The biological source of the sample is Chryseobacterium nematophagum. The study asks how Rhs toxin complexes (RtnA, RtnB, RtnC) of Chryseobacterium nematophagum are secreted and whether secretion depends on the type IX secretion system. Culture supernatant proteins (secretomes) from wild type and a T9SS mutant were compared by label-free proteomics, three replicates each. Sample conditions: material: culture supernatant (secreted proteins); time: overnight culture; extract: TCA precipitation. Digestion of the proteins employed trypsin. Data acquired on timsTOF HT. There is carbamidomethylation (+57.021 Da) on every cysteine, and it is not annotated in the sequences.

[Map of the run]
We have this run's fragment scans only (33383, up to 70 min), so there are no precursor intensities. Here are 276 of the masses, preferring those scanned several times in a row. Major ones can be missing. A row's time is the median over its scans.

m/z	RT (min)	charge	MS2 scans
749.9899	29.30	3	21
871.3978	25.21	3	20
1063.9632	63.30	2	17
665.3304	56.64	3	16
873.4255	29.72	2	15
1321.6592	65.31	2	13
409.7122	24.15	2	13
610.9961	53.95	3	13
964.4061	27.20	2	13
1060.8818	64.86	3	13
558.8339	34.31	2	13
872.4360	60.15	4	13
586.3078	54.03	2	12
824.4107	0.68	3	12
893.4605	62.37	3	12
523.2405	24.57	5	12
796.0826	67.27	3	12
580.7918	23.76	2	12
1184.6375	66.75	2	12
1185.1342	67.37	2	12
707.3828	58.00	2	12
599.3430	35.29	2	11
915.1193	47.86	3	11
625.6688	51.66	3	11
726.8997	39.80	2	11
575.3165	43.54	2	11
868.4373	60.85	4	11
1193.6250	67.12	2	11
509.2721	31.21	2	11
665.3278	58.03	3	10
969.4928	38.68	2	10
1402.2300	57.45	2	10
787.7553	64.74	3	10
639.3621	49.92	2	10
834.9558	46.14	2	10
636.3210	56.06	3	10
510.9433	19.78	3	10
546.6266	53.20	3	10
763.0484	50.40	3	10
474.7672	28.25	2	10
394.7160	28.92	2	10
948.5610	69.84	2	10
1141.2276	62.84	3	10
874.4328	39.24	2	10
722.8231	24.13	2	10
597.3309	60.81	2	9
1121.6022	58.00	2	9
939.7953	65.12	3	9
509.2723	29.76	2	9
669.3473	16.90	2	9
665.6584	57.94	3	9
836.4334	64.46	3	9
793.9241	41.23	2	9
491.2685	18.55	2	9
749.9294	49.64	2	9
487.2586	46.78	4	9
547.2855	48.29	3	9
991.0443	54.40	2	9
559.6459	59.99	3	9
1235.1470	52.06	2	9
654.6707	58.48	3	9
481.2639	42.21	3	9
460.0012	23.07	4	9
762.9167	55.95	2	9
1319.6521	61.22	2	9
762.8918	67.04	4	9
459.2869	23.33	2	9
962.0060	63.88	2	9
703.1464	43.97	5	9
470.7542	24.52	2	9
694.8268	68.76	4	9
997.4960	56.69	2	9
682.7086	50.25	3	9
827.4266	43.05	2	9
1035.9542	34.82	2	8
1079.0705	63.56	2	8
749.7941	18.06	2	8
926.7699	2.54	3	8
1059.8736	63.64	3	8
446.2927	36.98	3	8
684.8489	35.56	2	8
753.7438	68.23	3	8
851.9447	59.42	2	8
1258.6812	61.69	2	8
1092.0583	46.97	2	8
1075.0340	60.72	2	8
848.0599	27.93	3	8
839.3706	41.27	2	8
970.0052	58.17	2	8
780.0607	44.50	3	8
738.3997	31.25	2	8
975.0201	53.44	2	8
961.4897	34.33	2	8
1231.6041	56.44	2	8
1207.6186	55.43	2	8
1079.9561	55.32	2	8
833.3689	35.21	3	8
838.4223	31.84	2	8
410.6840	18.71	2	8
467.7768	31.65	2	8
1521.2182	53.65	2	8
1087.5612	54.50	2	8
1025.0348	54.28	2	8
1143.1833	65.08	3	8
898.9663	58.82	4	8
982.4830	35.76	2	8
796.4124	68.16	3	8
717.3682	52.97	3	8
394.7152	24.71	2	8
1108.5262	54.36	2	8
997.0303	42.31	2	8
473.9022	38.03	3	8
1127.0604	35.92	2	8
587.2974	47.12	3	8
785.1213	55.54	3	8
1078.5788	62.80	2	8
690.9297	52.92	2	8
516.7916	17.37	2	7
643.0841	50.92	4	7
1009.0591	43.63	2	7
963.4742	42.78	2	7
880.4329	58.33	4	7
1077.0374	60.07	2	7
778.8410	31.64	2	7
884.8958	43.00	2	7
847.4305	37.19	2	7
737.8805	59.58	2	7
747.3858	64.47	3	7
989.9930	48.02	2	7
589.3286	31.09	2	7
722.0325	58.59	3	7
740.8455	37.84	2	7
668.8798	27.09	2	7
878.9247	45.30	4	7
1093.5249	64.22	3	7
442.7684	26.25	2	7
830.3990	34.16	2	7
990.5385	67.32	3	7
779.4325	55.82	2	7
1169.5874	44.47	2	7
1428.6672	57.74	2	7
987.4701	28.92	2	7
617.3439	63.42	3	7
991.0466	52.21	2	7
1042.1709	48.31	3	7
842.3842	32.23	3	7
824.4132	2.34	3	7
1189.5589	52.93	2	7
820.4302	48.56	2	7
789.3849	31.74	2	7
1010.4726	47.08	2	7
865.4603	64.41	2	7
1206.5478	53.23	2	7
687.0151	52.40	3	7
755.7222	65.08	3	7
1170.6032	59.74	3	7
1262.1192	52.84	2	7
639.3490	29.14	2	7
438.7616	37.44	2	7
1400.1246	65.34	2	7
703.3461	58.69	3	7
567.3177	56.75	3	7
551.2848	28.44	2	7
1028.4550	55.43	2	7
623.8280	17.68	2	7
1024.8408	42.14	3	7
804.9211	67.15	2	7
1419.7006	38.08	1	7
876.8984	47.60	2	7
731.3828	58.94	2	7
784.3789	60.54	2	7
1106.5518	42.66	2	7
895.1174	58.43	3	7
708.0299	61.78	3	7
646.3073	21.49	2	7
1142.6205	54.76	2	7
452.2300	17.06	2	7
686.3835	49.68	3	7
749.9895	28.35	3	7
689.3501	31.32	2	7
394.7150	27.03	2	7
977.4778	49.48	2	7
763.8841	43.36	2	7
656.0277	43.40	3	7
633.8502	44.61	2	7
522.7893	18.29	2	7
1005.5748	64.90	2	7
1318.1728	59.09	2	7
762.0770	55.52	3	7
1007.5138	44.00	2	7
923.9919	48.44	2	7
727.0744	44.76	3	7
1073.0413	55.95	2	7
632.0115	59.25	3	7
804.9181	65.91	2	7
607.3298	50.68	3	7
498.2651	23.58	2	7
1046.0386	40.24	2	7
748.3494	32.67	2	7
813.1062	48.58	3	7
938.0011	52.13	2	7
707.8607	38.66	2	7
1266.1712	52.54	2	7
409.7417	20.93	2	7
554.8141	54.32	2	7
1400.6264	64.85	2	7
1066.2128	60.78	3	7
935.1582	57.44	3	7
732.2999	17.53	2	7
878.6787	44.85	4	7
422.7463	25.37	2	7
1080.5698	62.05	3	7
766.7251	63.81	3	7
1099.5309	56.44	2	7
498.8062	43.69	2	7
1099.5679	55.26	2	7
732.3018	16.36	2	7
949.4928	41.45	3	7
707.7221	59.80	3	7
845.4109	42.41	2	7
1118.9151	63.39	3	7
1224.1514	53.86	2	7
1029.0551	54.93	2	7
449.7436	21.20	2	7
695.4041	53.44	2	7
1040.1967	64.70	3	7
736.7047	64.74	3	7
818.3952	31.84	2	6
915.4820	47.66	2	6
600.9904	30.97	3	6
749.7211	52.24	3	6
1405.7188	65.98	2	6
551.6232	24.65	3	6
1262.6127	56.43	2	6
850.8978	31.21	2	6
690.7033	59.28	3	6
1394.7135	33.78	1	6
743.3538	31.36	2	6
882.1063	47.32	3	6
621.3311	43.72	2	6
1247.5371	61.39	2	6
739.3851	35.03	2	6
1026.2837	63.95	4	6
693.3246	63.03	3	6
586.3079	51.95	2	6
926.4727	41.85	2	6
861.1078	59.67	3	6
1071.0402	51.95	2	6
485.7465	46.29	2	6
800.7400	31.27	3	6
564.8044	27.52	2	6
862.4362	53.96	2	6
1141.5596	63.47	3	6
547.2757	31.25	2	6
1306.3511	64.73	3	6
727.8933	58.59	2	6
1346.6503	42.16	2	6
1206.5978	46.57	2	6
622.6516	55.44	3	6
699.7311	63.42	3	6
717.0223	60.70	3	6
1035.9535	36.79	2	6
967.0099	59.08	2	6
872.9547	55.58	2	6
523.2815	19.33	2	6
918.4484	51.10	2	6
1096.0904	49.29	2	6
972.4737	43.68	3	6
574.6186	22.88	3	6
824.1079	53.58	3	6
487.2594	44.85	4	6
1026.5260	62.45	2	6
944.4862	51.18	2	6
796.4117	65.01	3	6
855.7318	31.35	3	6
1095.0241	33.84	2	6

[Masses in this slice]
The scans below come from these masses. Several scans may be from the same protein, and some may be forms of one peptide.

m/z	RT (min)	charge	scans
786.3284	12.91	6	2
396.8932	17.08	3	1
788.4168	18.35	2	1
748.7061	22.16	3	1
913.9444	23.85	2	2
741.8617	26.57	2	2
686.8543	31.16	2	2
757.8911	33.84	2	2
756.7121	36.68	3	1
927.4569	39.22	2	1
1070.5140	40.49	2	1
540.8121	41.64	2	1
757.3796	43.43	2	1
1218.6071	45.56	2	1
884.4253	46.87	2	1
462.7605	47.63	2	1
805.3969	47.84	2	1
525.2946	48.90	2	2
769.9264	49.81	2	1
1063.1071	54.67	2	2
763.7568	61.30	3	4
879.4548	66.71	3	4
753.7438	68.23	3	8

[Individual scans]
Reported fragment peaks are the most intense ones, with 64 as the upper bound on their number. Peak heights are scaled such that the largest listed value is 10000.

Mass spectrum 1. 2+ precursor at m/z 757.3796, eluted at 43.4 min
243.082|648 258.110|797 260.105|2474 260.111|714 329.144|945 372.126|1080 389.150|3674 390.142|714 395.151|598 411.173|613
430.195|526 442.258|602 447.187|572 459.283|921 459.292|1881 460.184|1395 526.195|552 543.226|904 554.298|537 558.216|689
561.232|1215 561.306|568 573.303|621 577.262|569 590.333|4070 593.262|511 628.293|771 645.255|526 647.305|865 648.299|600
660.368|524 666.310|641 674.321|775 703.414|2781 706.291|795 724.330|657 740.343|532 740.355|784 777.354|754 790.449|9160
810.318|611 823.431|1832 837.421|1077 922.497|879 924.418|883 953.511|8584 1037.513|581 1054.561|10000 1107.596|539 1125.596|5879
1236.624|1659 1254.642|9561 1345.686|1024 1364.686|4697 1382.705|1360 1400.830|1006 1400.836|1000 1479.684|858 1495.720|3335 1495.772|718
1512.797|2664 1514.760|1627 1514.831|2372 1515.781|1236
Matched peaks:
459.292  y(4)
590.333  y(5) +M
703.414  y(6) +L
790.449  y(7) +S
953.511  y(8) +Y
1054.561  y(9) +T
1125.596  y(10) +A
1254.642  y(11) +E
1382.705  y(12) +Q
260.105  b(2) +MQ
389.150  b(3) +E
460.184  b(4) +A
561.232  b(5) +T
924.418  b(8) +YSL
573.303  y(5)-NH3
1107.596  y(10)-H2O
554.298  y(10)-H2O++
1236.624  y(11)-H2O
1364.686  y(12)-H2O
243.082  b(2)-NH3
372.126  b(3)-NH3
543.226  b(5)-H2O
706.291  b(6)-H2O
258.110  internal-QE
329.144  internal-QEA
430.195  internal-QEAT
Proposed sequence: MQEATYSLMQLAK
Match confidence: 0.99

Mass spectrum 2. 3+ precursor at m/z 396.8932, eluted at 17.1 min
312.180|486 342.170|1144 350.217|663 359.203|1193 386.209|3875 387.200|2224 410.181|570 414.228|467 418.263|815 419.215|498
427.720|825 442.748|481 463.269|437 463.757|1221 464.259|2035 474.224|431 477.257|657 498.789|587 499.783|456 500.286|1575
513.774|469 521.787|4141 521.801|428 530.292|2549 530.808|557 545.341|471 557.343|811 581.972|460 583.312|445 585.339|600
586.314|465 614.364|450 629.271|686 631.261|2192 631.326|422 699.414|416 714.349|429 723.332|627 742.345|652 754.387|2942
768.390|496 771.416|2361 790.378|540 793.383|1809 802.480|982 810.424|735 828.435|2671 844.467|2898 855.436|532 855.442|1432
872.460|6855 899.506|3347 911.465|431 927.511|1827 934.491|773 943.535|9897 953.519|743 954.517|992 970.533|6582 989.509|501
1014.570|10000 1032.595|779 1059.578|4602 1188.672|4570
Matched peaks:
418.263  y(4)
802.480  y(7) +IRD
387.200  b(3) +RTE
500.286  b(4) +I
771.416  b(6) +RD
386.209  b(6)++
872.460  b(7) +T
521.787  b(9)++ +VA
1014.570  y(9)-H2O
754.387  b(6)-NH3
855.436  b(7)-NH3
953.519  b(8)-H2O
477.257  b(8)-H2O++
359.203  a(3)
844.467  a(7)
1188.672  precursor
Proposed sequence: RTEIRDTVAK
Match confidence: 0.98

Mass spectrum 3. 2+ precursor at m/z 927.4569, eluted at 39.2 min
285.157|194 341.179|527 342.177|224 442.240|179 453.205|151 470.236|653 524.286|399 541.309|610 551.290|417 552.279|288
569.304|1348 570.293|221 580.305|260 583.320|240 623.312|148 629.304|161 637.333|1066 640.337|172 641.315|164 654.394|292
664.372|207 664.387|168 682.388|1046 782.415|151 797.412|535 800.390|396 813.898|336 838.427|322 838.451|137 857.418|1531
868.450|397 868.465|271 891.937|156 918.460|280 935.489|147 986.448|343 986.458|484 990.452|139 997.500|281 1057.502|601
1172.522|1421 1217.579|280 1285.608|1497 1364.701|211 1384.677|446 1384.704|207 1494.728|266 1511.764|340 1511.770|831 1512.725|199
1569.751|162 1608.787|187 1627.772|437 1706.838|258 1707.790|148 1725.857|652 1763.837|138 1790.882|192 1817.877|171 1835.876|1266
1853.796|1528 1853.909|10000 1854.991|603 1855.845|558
Matched peaks:
580.305  y(5)
637.333  y(6) +G
800.390  y(7) +Y
857.418  y(8) +G
986.458  y(9) +E
1057.502  y(10) +A
1172.522  y(11) +D
1285.608  y(12) +L
1384.677  y(13) +V
1512.725  y(14) +Q
1569.751  y(15) +G
813.898  y(16)++ +G
1725.857  y(17) +V
891.937  y(18)++ +G
285.157  b(4)
342.177  b(5) +G
470.236  b(6) +Q
569.304  b(7) +V
682.388  b(8) +L
797.412  b(9) +D
868.450  b(10) +A
997.500  b(11) +E
1217.579  b(13) +GY
1707.790  b(18)
1494.728  y(14)-H2O
1608.787  y(16)-H2O
453.205  b(6)-NH3
551.290  b(7)-H2O
552.279  b(7)-NH3
664.372  b(8)-H2O
442.240  a(6)
541.309  a(7)
654.394  a(8)
918.460  precursor-H2O++
1853.909  precursor
Proposed sequence: AGVGGQVLDAEGYGSQFAK
Match confidence: 0.99

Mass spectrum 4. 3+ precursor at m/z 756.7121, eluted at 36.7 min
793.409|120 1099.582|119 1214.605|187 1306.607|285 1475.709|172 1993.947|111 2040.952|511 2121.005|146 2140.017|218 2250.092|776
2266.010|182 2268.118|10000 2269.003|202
Matched peaks:
793.409  y(8)
1306.607  y(13)
2040.952  y(19)
2140.017  y(20) +V
1099.582  b(9)
1214.605  b(10) +D
1475.709  b(13) +GGF
1993.947  b(19)
2268.118  precursor
Proposed sequence: KVTMQNLFHDGGFSSSGVTQK
Match confidence: 0.90

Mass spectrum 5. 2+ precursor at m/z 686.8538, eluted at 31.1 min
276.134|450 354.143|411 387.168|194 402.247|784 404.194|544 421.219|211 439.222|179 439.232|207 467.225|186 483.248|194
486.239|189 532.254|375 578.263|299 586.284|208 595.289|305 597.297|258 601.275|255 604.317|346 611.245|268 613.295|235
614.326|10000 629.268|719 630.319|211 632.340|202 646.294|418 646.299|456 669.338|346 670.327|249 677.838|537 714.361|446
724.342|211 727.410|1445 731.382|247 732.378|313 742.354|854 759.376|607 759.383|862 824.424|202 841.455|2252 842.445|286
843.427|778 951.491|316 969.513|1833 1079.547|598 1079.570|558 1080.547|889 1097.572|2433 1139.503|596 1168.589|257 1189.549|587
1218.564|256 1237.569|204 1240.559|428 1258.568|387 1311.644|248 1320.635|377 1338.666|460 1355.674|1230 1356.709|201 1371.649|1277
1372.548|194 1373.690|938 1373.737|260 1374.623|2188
Matched peaks:
402.247  y(3) +LNR
614.326  y(5) +PD
727.410  y(6) +I
841.455  y(7) +N
969.513  y(8) +Q
1097.572  y(9) +Q
276.134  b(2) +FQ
404.194  b(3) +Q
532.254  b(4) +Q
646.294  b(5) +N
759.376  b(6) +I
597.297  y(5)-NH3
824.424  y(7)-NH3
1079.570  y(9)-H2O
1080.547  y(9)-NH3
604.317  y(10)-H2O++
387.168  b(3)-NH3
629.268  b(5)-NH3
742.354  b(6)-NH3
731.382  a(6)
Proposed sequence: FQQQNIPDLNR
Match confidence: 0.99

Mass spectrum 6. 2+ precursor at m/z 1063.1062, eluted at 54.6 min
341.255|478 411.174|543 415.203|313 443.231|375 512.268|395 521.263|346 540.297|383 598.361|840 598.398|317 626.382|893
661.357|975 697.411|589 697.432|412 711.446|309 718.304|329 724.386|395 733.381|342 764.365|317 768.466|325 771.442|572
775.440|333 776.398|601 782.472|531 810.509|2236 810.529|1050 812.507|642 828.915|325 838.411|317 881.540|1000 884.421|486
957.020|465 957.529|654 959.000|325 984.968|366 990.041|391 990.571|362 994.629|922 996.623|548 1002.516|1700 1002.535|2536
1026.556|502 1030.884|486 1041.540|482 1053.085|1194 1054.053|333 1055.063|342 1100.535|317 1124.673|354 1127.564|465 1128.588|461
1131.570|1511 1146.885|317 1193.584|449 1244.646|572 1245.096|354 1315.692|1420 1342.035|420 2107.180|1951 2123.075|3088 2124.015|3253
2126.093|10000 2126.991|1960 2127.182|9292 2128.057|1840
Matched peaks:
661.357  y(6)
1002.535  y(9) +PMI
1131.570  y(10) +E
1244.646  y(11) +I
1315.692  y(12) +A
957.020  y(18)++
341.255  b(3) +VIK
626.382  b(6) +DGL
697.432  b(7) +A
810.509  b(8) +I
881.540  b(9) +A
994.629  b(10) +I
990.041  b(19)++
957.529  y(18)++ iso1
Proposed sequence: VIKDGLAIAIEPMINLGTEK
Match confidence: 0.99

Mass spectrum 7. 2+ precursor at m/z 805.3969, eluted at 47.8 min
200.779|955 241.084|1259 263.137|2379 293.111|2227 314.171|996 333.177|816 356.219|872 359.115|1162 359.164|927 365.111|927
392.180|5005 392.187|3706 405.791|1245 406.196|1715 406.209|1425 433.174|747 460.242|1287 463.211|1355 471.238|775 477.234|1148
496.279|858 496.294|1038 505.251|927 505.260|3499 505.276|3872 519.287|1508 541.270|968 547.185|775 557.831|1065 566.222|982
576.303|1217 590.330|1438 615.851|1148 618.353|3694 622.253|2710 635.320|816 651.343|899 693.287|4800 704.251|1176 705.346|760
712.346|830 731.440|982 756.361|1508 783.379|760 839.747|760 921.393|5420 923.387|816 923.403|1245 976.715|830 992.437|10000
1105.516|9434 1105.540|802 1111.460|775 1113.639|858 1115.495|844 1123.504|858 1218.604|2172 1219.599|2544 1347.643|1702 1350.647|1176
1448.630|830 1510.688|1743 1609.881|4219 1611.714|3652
Matched peaks:
333.177  y(3) +DAK
622.253  y(5) +EC
693.287  y(6) +A
921.393  y(8) +DI
992.437  y(9) +A
1105.516  y(10) +L
1218.604  y(11) +I
1347.643  y(12) +E
1510.688  y(13) +Y
263.137  b(2) +VY
392.180  b(3) +E
505.260  b(4) +I
618.353  b(5) +L
293.111  internal-YE
314.171  internal-IAE
356.219  internal-EIL
406.196  internal-YEI
1219.599  y(11) iso1
Proposed sequence: VYEILADIAECDAK
Match confidence: 0.99

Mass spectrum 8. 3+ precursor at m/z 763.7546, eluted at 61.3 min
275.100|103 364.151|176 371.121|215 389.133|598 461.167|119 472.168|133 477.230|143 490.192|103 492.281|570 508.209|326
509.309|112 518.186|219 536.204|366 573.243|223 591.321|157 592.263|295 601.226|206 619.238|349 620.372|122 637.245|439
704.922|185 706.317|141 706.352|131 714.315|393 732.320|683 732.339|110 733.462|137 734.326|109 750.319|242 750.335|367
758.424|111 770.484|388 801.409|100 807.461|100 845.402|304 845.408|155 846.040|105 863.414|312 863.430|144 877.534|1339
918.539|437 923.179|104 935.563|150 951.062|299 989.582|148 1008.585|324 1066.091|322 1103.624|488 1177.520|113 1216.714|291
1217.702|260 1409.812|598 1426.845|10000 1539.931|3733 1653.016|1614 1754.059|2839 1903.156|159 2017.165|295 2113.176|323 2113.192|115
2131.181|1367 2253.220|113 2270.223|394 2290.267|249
Matched peaks:
492.281  y(4)
620.372  y(5) +K
733.462  y(6) +L
918.539  y(9) +GGA
989.582  y(10) +A
1103.624  y(11) +N
1216.714  y(12) +I
1426.845  y(14) +PI
1539.931  y(15) +I
1653.016  y(16) +L
1754.059  y(17) +T
877.534  y(17)++
951.062  y(18)++ +F
1008.585  y(19)++ +D
2131.181  y(20) +D
1066.091  y(20)++
389.133  b(4)
536.204  b(5) +F
637.245  b(6) +T
750.335  b(7) +L
863.414  b(8) +I
1409.812  y(14)-NH3
704.922  y(14)-H2O++
2113.176  y(20)-H2O
371.121  b(4)-H2O
518.186  b(5)-H2O
619.238  b(6)-H2O
732.320  b(7)-H2O
845.402  b(8)-H2O
508.209  a(5)
364.151  internal-DFT
509.309  internal-PIINA
Proposed sequence: SADDFTLIPIINAGGALKPFTK
Match confidence: 0.99

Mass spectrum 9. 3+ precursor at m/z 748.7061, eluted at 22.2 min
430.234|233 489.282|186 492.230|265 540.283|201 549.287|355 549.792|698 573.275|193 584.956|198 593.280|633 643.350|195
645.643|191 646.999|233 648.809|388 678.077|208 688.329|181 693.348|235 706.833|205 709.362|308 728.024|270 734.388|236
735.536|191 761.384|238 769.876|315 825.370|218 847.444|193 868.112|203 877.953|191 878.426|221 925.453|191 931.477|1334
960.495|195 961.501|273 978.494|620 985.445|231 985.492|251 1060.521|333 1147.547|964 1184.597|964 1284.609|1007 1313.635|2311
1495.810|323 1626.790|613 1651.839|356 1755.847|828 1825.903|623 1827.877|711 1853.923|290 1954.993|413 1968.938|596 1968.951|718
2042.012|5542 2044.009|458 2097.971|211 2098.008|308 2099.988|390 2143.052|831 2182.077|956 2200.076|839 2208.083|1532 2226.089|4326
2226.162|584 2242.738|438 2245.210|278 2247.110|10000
Matched peaks:
492.230  y(4)
593.280  y(5) +T
931.477  y(8) +PQI
1060.521  y(9) +E
1147.547  y(10) +S
1284.609  y(11) +H
1626.790  y(14) +LQT
1755.847  y(15) +E
878.426  y(15)++
1954.993  y(17) +KA
2042.012  y(18) +S
2143.052  y(19) +T
430.234  b(8)++
960.495  b(9) +T
549.287  b(10)++ +H
1184.597  b(11) +S
1313.635  b(12) +E
769.876  b(14)++ +PQ
1651.839  b(15) +I
1853.923  b(17) +TT
1968.951  b(18) +D
2098.008  b(19) +E
540.283  b(10)-H2O++
648.809  b(12)-NH3++
Proposed sequence: TTSKAELQTHSEPQITTDEK
Match confidence: 0.99

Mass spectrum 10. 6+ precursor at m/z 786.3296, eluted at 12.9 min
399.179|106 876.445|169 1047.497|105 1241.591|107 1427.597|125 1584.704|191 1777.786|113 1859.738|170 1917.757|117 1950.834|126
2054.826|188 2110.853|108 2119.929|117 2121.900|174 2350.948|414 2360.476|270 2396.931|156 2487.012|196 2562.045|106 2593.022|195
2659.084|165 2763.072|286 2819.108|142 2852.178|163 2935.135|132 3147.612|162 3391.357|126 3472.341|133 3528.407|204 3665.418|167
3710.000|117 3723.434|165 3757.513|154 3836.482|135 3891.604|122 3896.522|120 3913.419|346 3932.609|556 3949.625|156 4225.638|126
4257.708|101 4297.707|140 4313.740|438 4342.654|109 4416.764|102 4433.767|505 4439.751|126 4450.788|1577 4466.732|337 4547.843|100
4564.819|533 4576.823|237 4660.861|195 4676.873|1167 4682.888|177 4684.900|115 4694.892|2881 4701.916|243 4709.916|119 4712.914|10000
Matched peaks: -
Proposed sequence: no confident match

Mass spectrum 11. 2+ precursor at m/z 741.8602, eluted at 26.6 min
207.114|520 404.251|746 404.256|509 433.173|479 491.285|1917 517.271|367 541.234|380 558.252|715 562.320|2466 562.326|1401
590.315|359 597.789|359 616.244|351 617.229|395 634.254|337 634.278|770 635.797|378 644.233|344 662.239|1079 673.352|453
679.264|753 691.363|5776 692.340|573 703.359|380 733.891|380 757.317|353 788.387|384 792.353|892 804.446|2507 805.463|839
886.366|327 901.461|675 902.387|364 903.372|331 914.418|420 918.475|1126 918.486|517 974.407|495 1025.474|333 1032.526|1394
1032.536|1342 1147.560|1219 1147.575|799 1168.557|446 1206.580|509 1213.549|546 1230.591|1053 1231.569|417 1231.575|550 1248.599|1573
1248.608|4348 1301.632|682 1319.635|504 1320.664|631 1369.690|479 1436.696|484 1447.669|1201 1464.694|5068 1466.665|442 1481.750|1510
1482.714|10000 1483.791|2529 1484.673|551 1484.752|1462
Matched peaks:
404.251  y(4)
491.285  y(5) +S
562.320  y(6) +A
691.363  y(7) +E
804.446  y(8) +L
918.486  y(9) +N
1032.536  y(10) +N
1147.560  y(11) +D
1248.608  y(12) +T
1319.635  y(13) +A
679.264  b(6)
792.353  b(7) +L
673.352  y(7)-H2O
901.461  y(9)-NH3
1230.591  y(12)-H2O
1231.575  y(12)-NH3
1301.632  y(13)-H2O
433.173  b(4)-H2O
662.239  b(6)-NH3
1231.569  b(12)-H2O
207.114  a(2)
1482.714  precursor
Proposed sequence: YATDNNLEASGISK
Match confidence: 0.99

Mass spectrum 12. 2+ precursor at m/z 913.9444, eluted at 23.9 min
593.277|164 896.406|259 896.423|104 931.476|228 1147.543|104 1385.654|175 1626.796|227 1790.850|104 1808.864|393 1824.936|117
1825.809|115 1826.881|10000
Compared with scan 9, the neutral mass is about 417.22 Da lighter. The peaks in common include scan 9's y(5), y(8), y(10) and y(14). Moved by the same mass: that scan's b(12) to 896.406 (b(8) here).
Matched peaks:
593.277  y(5)
931.476  y(8) +PQI
1147.543  y(10) +SE
1385.654  y(12) +TH
1626.796  y(14) +LQ
896.406  b(8)
1826.881  precursor
Proposed sequence: AELQTHSEPQITTDEK
Match confidence: 0.90

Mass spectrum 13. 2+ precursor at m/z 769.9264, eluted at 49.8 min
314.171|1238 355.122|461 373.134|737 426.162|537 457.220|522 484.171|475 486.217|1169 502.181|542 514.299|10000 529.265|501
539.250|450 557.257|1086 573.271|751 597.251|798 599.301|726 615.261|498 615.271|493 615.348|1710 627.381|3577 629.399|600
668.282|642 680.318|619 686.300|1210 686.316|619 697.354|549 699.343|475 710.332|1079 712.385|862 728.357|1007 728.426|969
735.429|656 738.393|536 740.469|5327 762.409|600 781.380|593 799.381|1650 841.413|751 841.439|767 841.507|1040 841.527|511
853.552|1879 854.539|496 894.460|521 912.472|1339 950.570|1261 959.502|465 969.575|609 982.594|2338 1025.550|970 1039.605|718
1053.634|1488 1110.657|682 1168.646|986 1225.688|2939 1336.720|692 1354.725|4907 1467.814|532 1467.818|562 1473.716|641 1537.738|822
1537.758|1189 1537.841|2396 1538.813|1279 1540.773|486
Matched peaks: -
Proposed sequence: unknown

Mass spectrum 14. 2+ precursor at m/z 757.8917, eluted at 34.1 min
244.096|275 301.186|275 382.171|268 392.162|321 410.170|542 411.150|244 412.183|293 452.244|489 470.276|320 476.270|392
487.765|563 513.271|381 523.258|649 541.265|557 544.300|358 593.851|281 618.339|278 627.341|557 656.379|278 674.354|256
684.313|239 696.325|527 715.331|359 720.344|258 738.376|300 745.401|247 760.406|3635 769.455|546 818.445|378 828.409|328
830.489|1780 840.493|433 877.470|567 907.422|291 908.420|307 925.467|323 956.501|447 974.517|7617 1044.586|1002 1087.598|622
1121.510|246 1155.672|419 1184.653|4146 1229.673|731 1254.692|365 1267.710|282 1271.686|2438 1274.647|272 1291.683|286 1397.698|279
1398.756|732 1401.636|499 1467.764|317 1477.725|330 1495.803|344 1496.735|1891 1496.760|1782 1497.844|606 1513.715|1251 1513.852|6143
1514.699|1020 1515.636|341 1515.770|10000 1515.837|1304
Matched peaks:
476.270  y(4)
877.470  y(8)
974.517  y(9) +P
487.765  y(9)++
1087.598  y(10) +L
544.300  y(10)++
1184.653  y(11) +P
1271.686  y(12) +S
244.096  b(2) +EN
541.265  b(5) +SPL
956.501  y(9)-H2O
627.341  y(12)-H2O++
410.170  b(4)-H2O
411.150  b(4)-NH3
523.258  b(5)-H2O
513.271  a(5)
Proposed sequence: ENSPLPTNSVTDIK
Match confidence: 0.90

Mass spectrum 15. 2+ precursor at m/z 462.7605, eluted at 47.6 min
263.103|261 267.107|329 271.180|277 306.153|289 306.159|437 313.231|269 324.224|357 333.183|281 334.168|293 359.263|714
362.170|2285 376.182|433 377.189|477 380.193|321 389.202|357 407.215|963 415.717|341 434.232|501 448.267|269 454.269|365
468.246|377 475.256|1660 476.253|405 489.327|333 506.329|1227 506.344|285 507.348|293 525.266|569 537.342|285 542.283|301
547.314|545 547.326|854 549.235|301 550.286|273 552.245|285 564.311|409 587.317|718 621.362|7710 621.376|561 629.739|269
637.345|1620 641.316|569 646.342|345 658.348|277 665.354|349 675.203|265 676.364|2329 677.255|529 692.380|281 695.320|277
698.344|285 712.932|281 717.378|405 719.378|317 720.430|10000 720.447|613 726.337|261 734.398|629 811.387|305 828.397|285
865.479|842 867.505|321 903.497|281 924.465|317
Matched peaks:
359.263  y(3) +IVK
506.329  y(4) +F
621.362  y(5) +D
720.430  y(6) +V
867.505  y(7) +F
263.103  internal-DF
362.170  internal-FVD
475.256  internal-VDFI
Proposed sequence: GFVDFIVK
Match confidence: 0.90

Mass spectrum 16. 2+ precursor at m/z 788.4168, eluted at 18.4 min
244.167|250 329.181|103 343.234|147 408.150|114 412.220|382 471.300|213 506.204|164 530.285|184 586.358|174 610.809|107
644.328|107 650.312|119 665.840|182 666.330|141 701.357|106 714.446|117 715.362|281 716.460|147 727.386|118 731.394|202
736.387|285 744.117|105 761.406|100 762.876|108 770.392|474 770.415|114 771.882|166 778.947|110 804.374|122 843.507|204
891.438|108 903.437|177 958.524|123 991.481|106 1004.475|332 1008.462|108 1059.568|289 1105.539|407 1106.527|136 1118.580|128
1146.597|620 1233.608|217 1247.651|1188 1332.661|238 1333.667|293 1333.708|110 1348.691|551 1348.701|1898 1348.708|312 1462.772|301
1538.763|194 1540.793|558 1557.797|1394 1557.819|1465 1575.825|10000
Matched peaks:
244.167  y(2) +PK
343.234  y(3) +V
586.358  y(5) +KD
714.446  y(6) +K
843.507  y(7) +E
958.524  y(8) +D
1059.568  y(9) +T
530.285  y(9)++
1146.597  y(10) +S
1247.651  y(11) +T
1348.691  y(12) +T
731.394  y(13)++ +I
329.181  b(3) +NIT
1118.580  b(10)
1233.608  b(11) +D
1332.661  b(12) +V
715.362  b(13)++ +P
665.840  y(12)-H2O++
666.330  y(12)-NH3++
412.220  b(4)-H2O
1575.825  precursor
1333.667  b(12) iso1
Proposed sequence: NITTSTDEKKDVPK
Match confidence: 0.99

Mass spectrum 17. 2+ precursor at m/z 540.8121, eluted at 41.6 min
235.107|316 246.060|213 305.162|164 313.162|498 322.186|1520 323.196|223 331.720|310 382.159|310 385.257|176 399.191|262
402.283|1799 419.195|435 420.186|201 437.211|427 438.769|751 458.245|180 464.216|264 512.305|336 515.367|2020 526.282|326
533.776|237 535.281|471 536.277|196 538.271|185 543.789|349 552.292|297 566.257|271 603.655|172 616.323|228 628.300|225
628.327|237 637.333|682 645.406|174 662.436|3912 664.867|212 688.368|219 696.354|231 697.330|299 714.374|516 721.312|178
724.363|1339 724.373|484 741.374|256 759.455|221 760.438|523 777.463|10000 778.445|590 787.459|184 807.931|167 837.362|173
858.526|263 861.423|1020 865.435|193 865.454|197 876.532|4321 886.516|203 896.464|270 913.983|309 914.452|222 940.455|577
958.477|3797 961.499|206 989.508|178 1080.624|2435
Relative to scan 15, this peptide measures about 156.10 Da heavier. Moved by the same mass: that scan's y(3) to 515.367 (y(4) here), y(4) to 662.436 (y(5) here), y(5) to 777.463 (y(6) here), y(6) to 876.532 (y(7) here).
Matched peaks:
402.283  y(3) +VKR
515.367  y(4) +I
662.436  y(5) +F
331.720  y(5)++
777.463  y(6) +D
876.532  y(7) +V
438.769  y(7)++
512.305  y(8)++ +F
419.195  b(4)
566.257  b(5) +F
385.257  y(3)-NH3
645.406  y(5)-NH3
759.455  y(6)-H2O
760.438  y(6)-NH3
858.526  y(7)-H2O
1080.624  precursor
Proposed sequence: GFVDFIVKR
Match confidence: 0.99

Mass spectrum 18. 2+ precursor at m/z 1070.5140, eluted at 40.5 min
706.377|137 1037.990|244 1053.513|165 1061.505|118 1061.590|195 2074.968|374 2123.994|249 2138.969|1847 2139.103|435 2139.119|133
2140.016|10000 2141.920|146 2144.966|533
Matched peaks:
706.377  y(7)
1061.505  precursor-H2O++
2140.016  precursor
Proposed sequence: VTMQNLFHDGGFSSSGVTQK
Match confidence: 0.60

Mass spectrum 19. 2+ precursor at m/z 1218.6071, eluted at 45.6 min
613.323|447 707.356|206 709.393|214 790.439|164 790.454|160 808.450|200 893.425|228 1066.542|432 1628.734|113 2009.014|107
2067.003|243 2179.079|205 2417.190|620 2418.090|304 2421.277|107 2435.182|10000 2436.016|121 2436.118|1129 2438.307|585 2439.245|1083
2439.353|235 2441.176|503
Matched peaks:
707.356  y(7)
893.425  y(9) +GE
1628.734  y(16)
2009.014  y(20)
2179.079  y(22) +LG
709.393  b(7)
808.450  b(8) +V
790.439  b(8)-H2O
Proposed sequence: EQLGPALVSQASSQFGESESGISK
Match confidence: 0.90

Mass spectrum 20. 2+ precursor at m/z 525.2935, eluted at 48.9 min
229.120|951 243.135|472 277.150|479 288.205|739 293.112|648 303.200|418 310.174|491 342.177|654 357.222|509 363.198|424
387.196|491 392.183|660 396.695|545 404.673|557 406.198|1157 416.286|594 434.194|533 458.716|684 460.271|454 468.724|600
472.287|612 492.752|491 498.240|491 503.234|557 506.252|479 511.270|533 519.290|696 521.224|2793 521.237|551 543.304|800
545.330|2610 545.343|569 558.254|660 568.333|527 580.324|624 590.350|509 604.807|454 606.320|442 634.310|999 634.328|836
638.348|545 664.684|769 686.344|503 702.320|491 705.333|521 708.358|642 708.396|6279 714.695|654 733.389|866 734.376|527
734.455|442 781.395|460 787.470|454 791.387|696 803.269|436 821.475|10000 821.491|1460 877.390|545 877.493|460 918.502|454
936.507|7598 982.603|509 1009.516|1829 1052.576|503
Matched peaks:
303.200  y(3) +VGK
416.286  y(4) +L
545.330  y(5) +E
708.396  y(6) +Y
821.475  y(7) +L
936.507  y(8) +D
229.120  b(2) +ID
634.310  b(5) +LYE
918.502  y(8)-H2O
243.135  internal-EL
293.112  internal-YE
392.183  internal-DLY
406.198  internal-LYE
521.224  internal-DLYE
Proposed sequence: IDLYELVGK
Match confidence: 0.90

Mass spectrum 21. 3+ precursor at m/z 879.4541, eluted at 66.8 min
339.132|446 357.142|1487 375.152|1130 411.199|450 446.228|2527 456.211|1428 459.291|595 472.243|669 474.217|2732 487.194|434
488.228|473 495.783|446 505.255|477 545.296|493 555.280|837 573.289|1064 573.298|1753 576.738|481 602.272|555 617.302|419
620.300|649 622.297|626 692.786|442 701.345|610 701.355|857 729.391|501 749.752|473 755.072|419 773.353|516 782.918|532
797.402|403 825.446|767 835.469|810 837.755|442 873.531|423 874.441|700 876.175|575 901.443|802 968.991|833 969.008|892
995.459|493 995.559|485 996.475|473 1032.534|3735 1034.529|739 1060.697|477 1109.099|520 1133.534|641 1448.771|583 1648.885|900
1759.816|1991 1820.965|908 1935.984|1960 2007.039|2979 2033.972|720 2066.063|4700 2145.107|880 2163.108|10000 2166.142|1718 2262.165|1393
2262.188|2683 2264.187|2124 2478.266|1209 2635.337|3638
Matched peaks:
459.291  y(5)
1448.771  y(13)
1648.885  y(15) +SI
1820.965  y(17) +AT
1935.984  y(18) +D
2007.039  y(19) +A
1032.534  y(20)++ +G
2163.108  y(21) +V
2262.188  y(22) +V
2478.266  y(24) +SE
375.152  b(4)
474.217  b(5) +V
573.289  b(6) +V
701.345  b(8) +GA
2145.107  y(21)-H2O
357.142  b(4)-H2O
456.211  b(5)-H2O
555.280  b(6)-H2O
446.228  a(5)
545.296  a(6)
Proposed sequence: TGSEVVGADATSIEDLEKLFDAAVAK
Match confidence: 0.90

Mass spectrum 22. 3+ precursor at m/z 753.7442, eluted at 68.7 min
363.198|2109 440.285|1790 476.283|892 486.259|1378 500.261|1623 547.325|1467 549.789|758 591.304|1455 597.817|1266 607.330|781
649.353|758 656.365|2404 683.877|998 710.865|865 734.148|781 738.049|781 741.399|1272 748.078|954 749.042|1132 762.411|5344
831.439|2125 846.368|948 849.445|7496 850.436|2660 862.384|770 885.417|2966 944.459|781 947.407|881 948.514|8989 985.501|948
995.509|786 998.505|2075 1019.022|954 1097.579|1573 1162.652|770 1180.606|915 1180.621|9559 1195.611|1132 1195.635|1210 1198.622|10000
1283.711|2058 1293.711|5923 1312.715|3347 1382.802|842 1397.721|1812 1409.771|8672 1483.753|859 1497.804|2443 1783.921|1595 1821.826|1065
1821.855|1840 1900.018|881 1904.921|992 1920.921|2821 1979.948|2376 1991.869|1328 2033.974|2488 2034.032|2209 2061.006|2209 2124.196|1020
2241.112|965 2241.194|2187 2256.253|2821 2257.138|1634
Matched peaks:
363.198  y(3) +STR
476.283  y(4) +L
547.325  y(5) +A
762.411  y(8) +GSA
849.445  y(9) +S
948.514  y(10) +V
1162.652  y(12) +TL
885.417  b(8)
998.505  b(9) +I
1097.579  b(10) +V
1198.622  b(11) +T
656.365  b(12)++ +L
1497.804  b(14) +VS
1783.921  b(18)
831.439  y(9)-H2O
1900.018  y(20)-NH3
1180.606  b(11)-H2O
591.304  b(11)-NH3++
1293.711  b(12)-H2O
748.078  precursor-NH3+++
Proposed sequence: WREGLGGEIVTLVSGSAALSTR
Match confidence: 0.90

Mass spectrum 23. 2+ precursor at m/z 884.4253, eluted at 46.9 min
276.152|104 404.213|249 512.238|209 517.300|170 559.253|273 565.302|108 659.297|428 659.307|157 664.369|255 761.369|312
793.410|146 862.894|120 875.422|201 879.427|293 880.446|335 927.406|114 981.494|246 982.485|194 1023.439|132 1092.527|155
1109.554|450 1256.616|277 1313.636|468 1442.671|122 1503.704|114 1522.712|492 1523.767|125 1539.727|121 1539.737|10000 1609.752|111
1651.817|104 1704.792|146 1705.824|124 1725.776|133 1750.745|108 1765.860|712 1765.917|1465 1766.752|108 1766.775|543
Matched peaks:
276.152  y(2) +EK
404.213  y(3) +Q
517.300  y(4) +L
664.369  y(5) +F
793.410  y(6) +E
880.446  y(7) +S
981.494  y(8) +T
1109.554  y(9) +Q
1256.616  y(10) +F
1313.636  y(11) +G
1442.671  y(12) +E
1539.737  y(13) +P
512.238  b(5)
659.307  b(6) +F
1092.527  y(9)-NH3
1522.712  y(13)-NH3
761.369  y(13)-H2O++
875.422  precursor-H2O++
559.253  internal-PEGFQ
Proposed sequence: DLPEGFQTSEFLQEK
Match confidence: 0.99

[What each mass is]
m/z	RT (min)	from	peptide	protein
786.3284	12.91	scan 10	no label	-
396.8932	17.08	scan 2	RTEIRDTVAK	accD
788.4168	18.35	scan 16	NITTSTDEKKDVPK	accD
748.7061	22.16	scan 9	TTSKAELQTHSEPQITTDEK	Secretion system C-terminal sorting domain-containing protein (A0A3M7LDD8)
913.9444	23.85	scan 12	AELQTHSEPQITTDEK	Secretion system C-terminal sorting domain-containing protein (A0A3M7LDD8)
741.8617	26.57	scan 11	YATDNNLEASGISK	DUF937 domain-containing protein (A0A3M7TJI8)
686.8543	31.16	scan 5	FQQQNIPDLNR	Secretion system C-terminal sorting domain-containing protein (A0A3M7LDD8)
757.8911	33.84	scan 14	ENSPLPTNSVTDIK	T9SS C-terminal target domain-containing protein (A0A3M7L9A0)
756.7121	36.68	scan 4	KVTMQNLFHDGGFSSSGVTQK	Enoyl-[acyl-carrier-protein] reductase [NADH] (A0A3M7LEK4)
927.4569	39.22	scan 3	AGVGGQVLDAEGYGSQFAK	DUF937 domain-containing protein (A0A3M7TJI8)
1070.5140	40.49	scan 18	VTMQNLFHDGGFSSSGVTQK (uncertain)	Enoyl-[acyl-carrier-protein] reductase [NADH] (A0A3M7LEK4), if the peptide is right
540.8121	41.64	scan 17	GFVDFIVKR	accD
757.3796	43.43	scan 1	MQEATYSLMQLAK	accD
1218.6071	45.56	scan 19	EQLGPALVSQASSQFGESESGISK	DUF937 domain-containing protein (A0A3M7TJI8)
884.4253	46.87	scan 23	DLPEGFQTSEFLQEK	accD
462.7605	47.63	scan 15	GFVDFIVK	accD
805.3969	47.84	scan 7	VYEILADIAECDAK	Acyl carrier protein (A0A3M7LB32)
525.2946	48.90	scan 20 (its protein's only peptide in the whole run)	IDLYELVGK	Proline dehydrogenase (A0A3M7TG86) (rests on one peptide)
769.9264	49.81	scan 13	no label	-
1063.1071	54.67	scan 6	VIKDGLAIAIEPMINLGTEK	map
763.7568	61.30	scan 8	SADDFTLIPIINAGGALKPFTK	T9SS C-terminal target domain-containing protein (A0A3M7L9A0)
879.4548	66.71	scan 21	TGSEVVGADATSIEDLEKLFDAAVAK	Enoyl-[acyl-carrier-protein] reductase [NADH] (A0A3M7LEK4)
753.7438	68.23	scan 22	WREGLGGEIVTLVSGSAALSTR	Long-chain fatty acid--CoA ligase (A0A3M7TGV2)

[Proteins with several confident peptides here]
- Scans 1, 2, 15, 16, 17 and 23: 6 peptides of Acetyl-coenzyme A carboxylase carboxyl transferase subunit beta (accD, A0A3M7LE86). These scans cover residues 12-25, 170-182 and 243-275 of its 284 residues.
- Scans 3, 11 and 19: 3 peptides of DUF937 domain-containing protein (D1631_13205, A0A3M7TJI8). These scans cover residues 11-34, 130-143 and 390-408 of its 430 residues.
- Scans 4 and 21: 2 peptides of Enoyl-[acyl-carrier-protein] reductase [NADH] (D1631_10210, A0A3M7LEK4). These scans cover residues 58-83 and 241-261 of its 269 residues. Scan 18 may belong here too.
- Scans 5, 9 and 12: 3 peptides of Secretion system C-terminal sorting domain-containing protein (D1632_10725, A0A3M7LDD8). These scans cover residues 44-63 and 107-117 of its 150 residues.
- Scans 8 and 14: 2 peptides of T9SS C-terminal target domain-containing protein (D1632_15845, A0A3M7L9A0). These scans cover residues 450-471 and 610-623 of its 741 residues.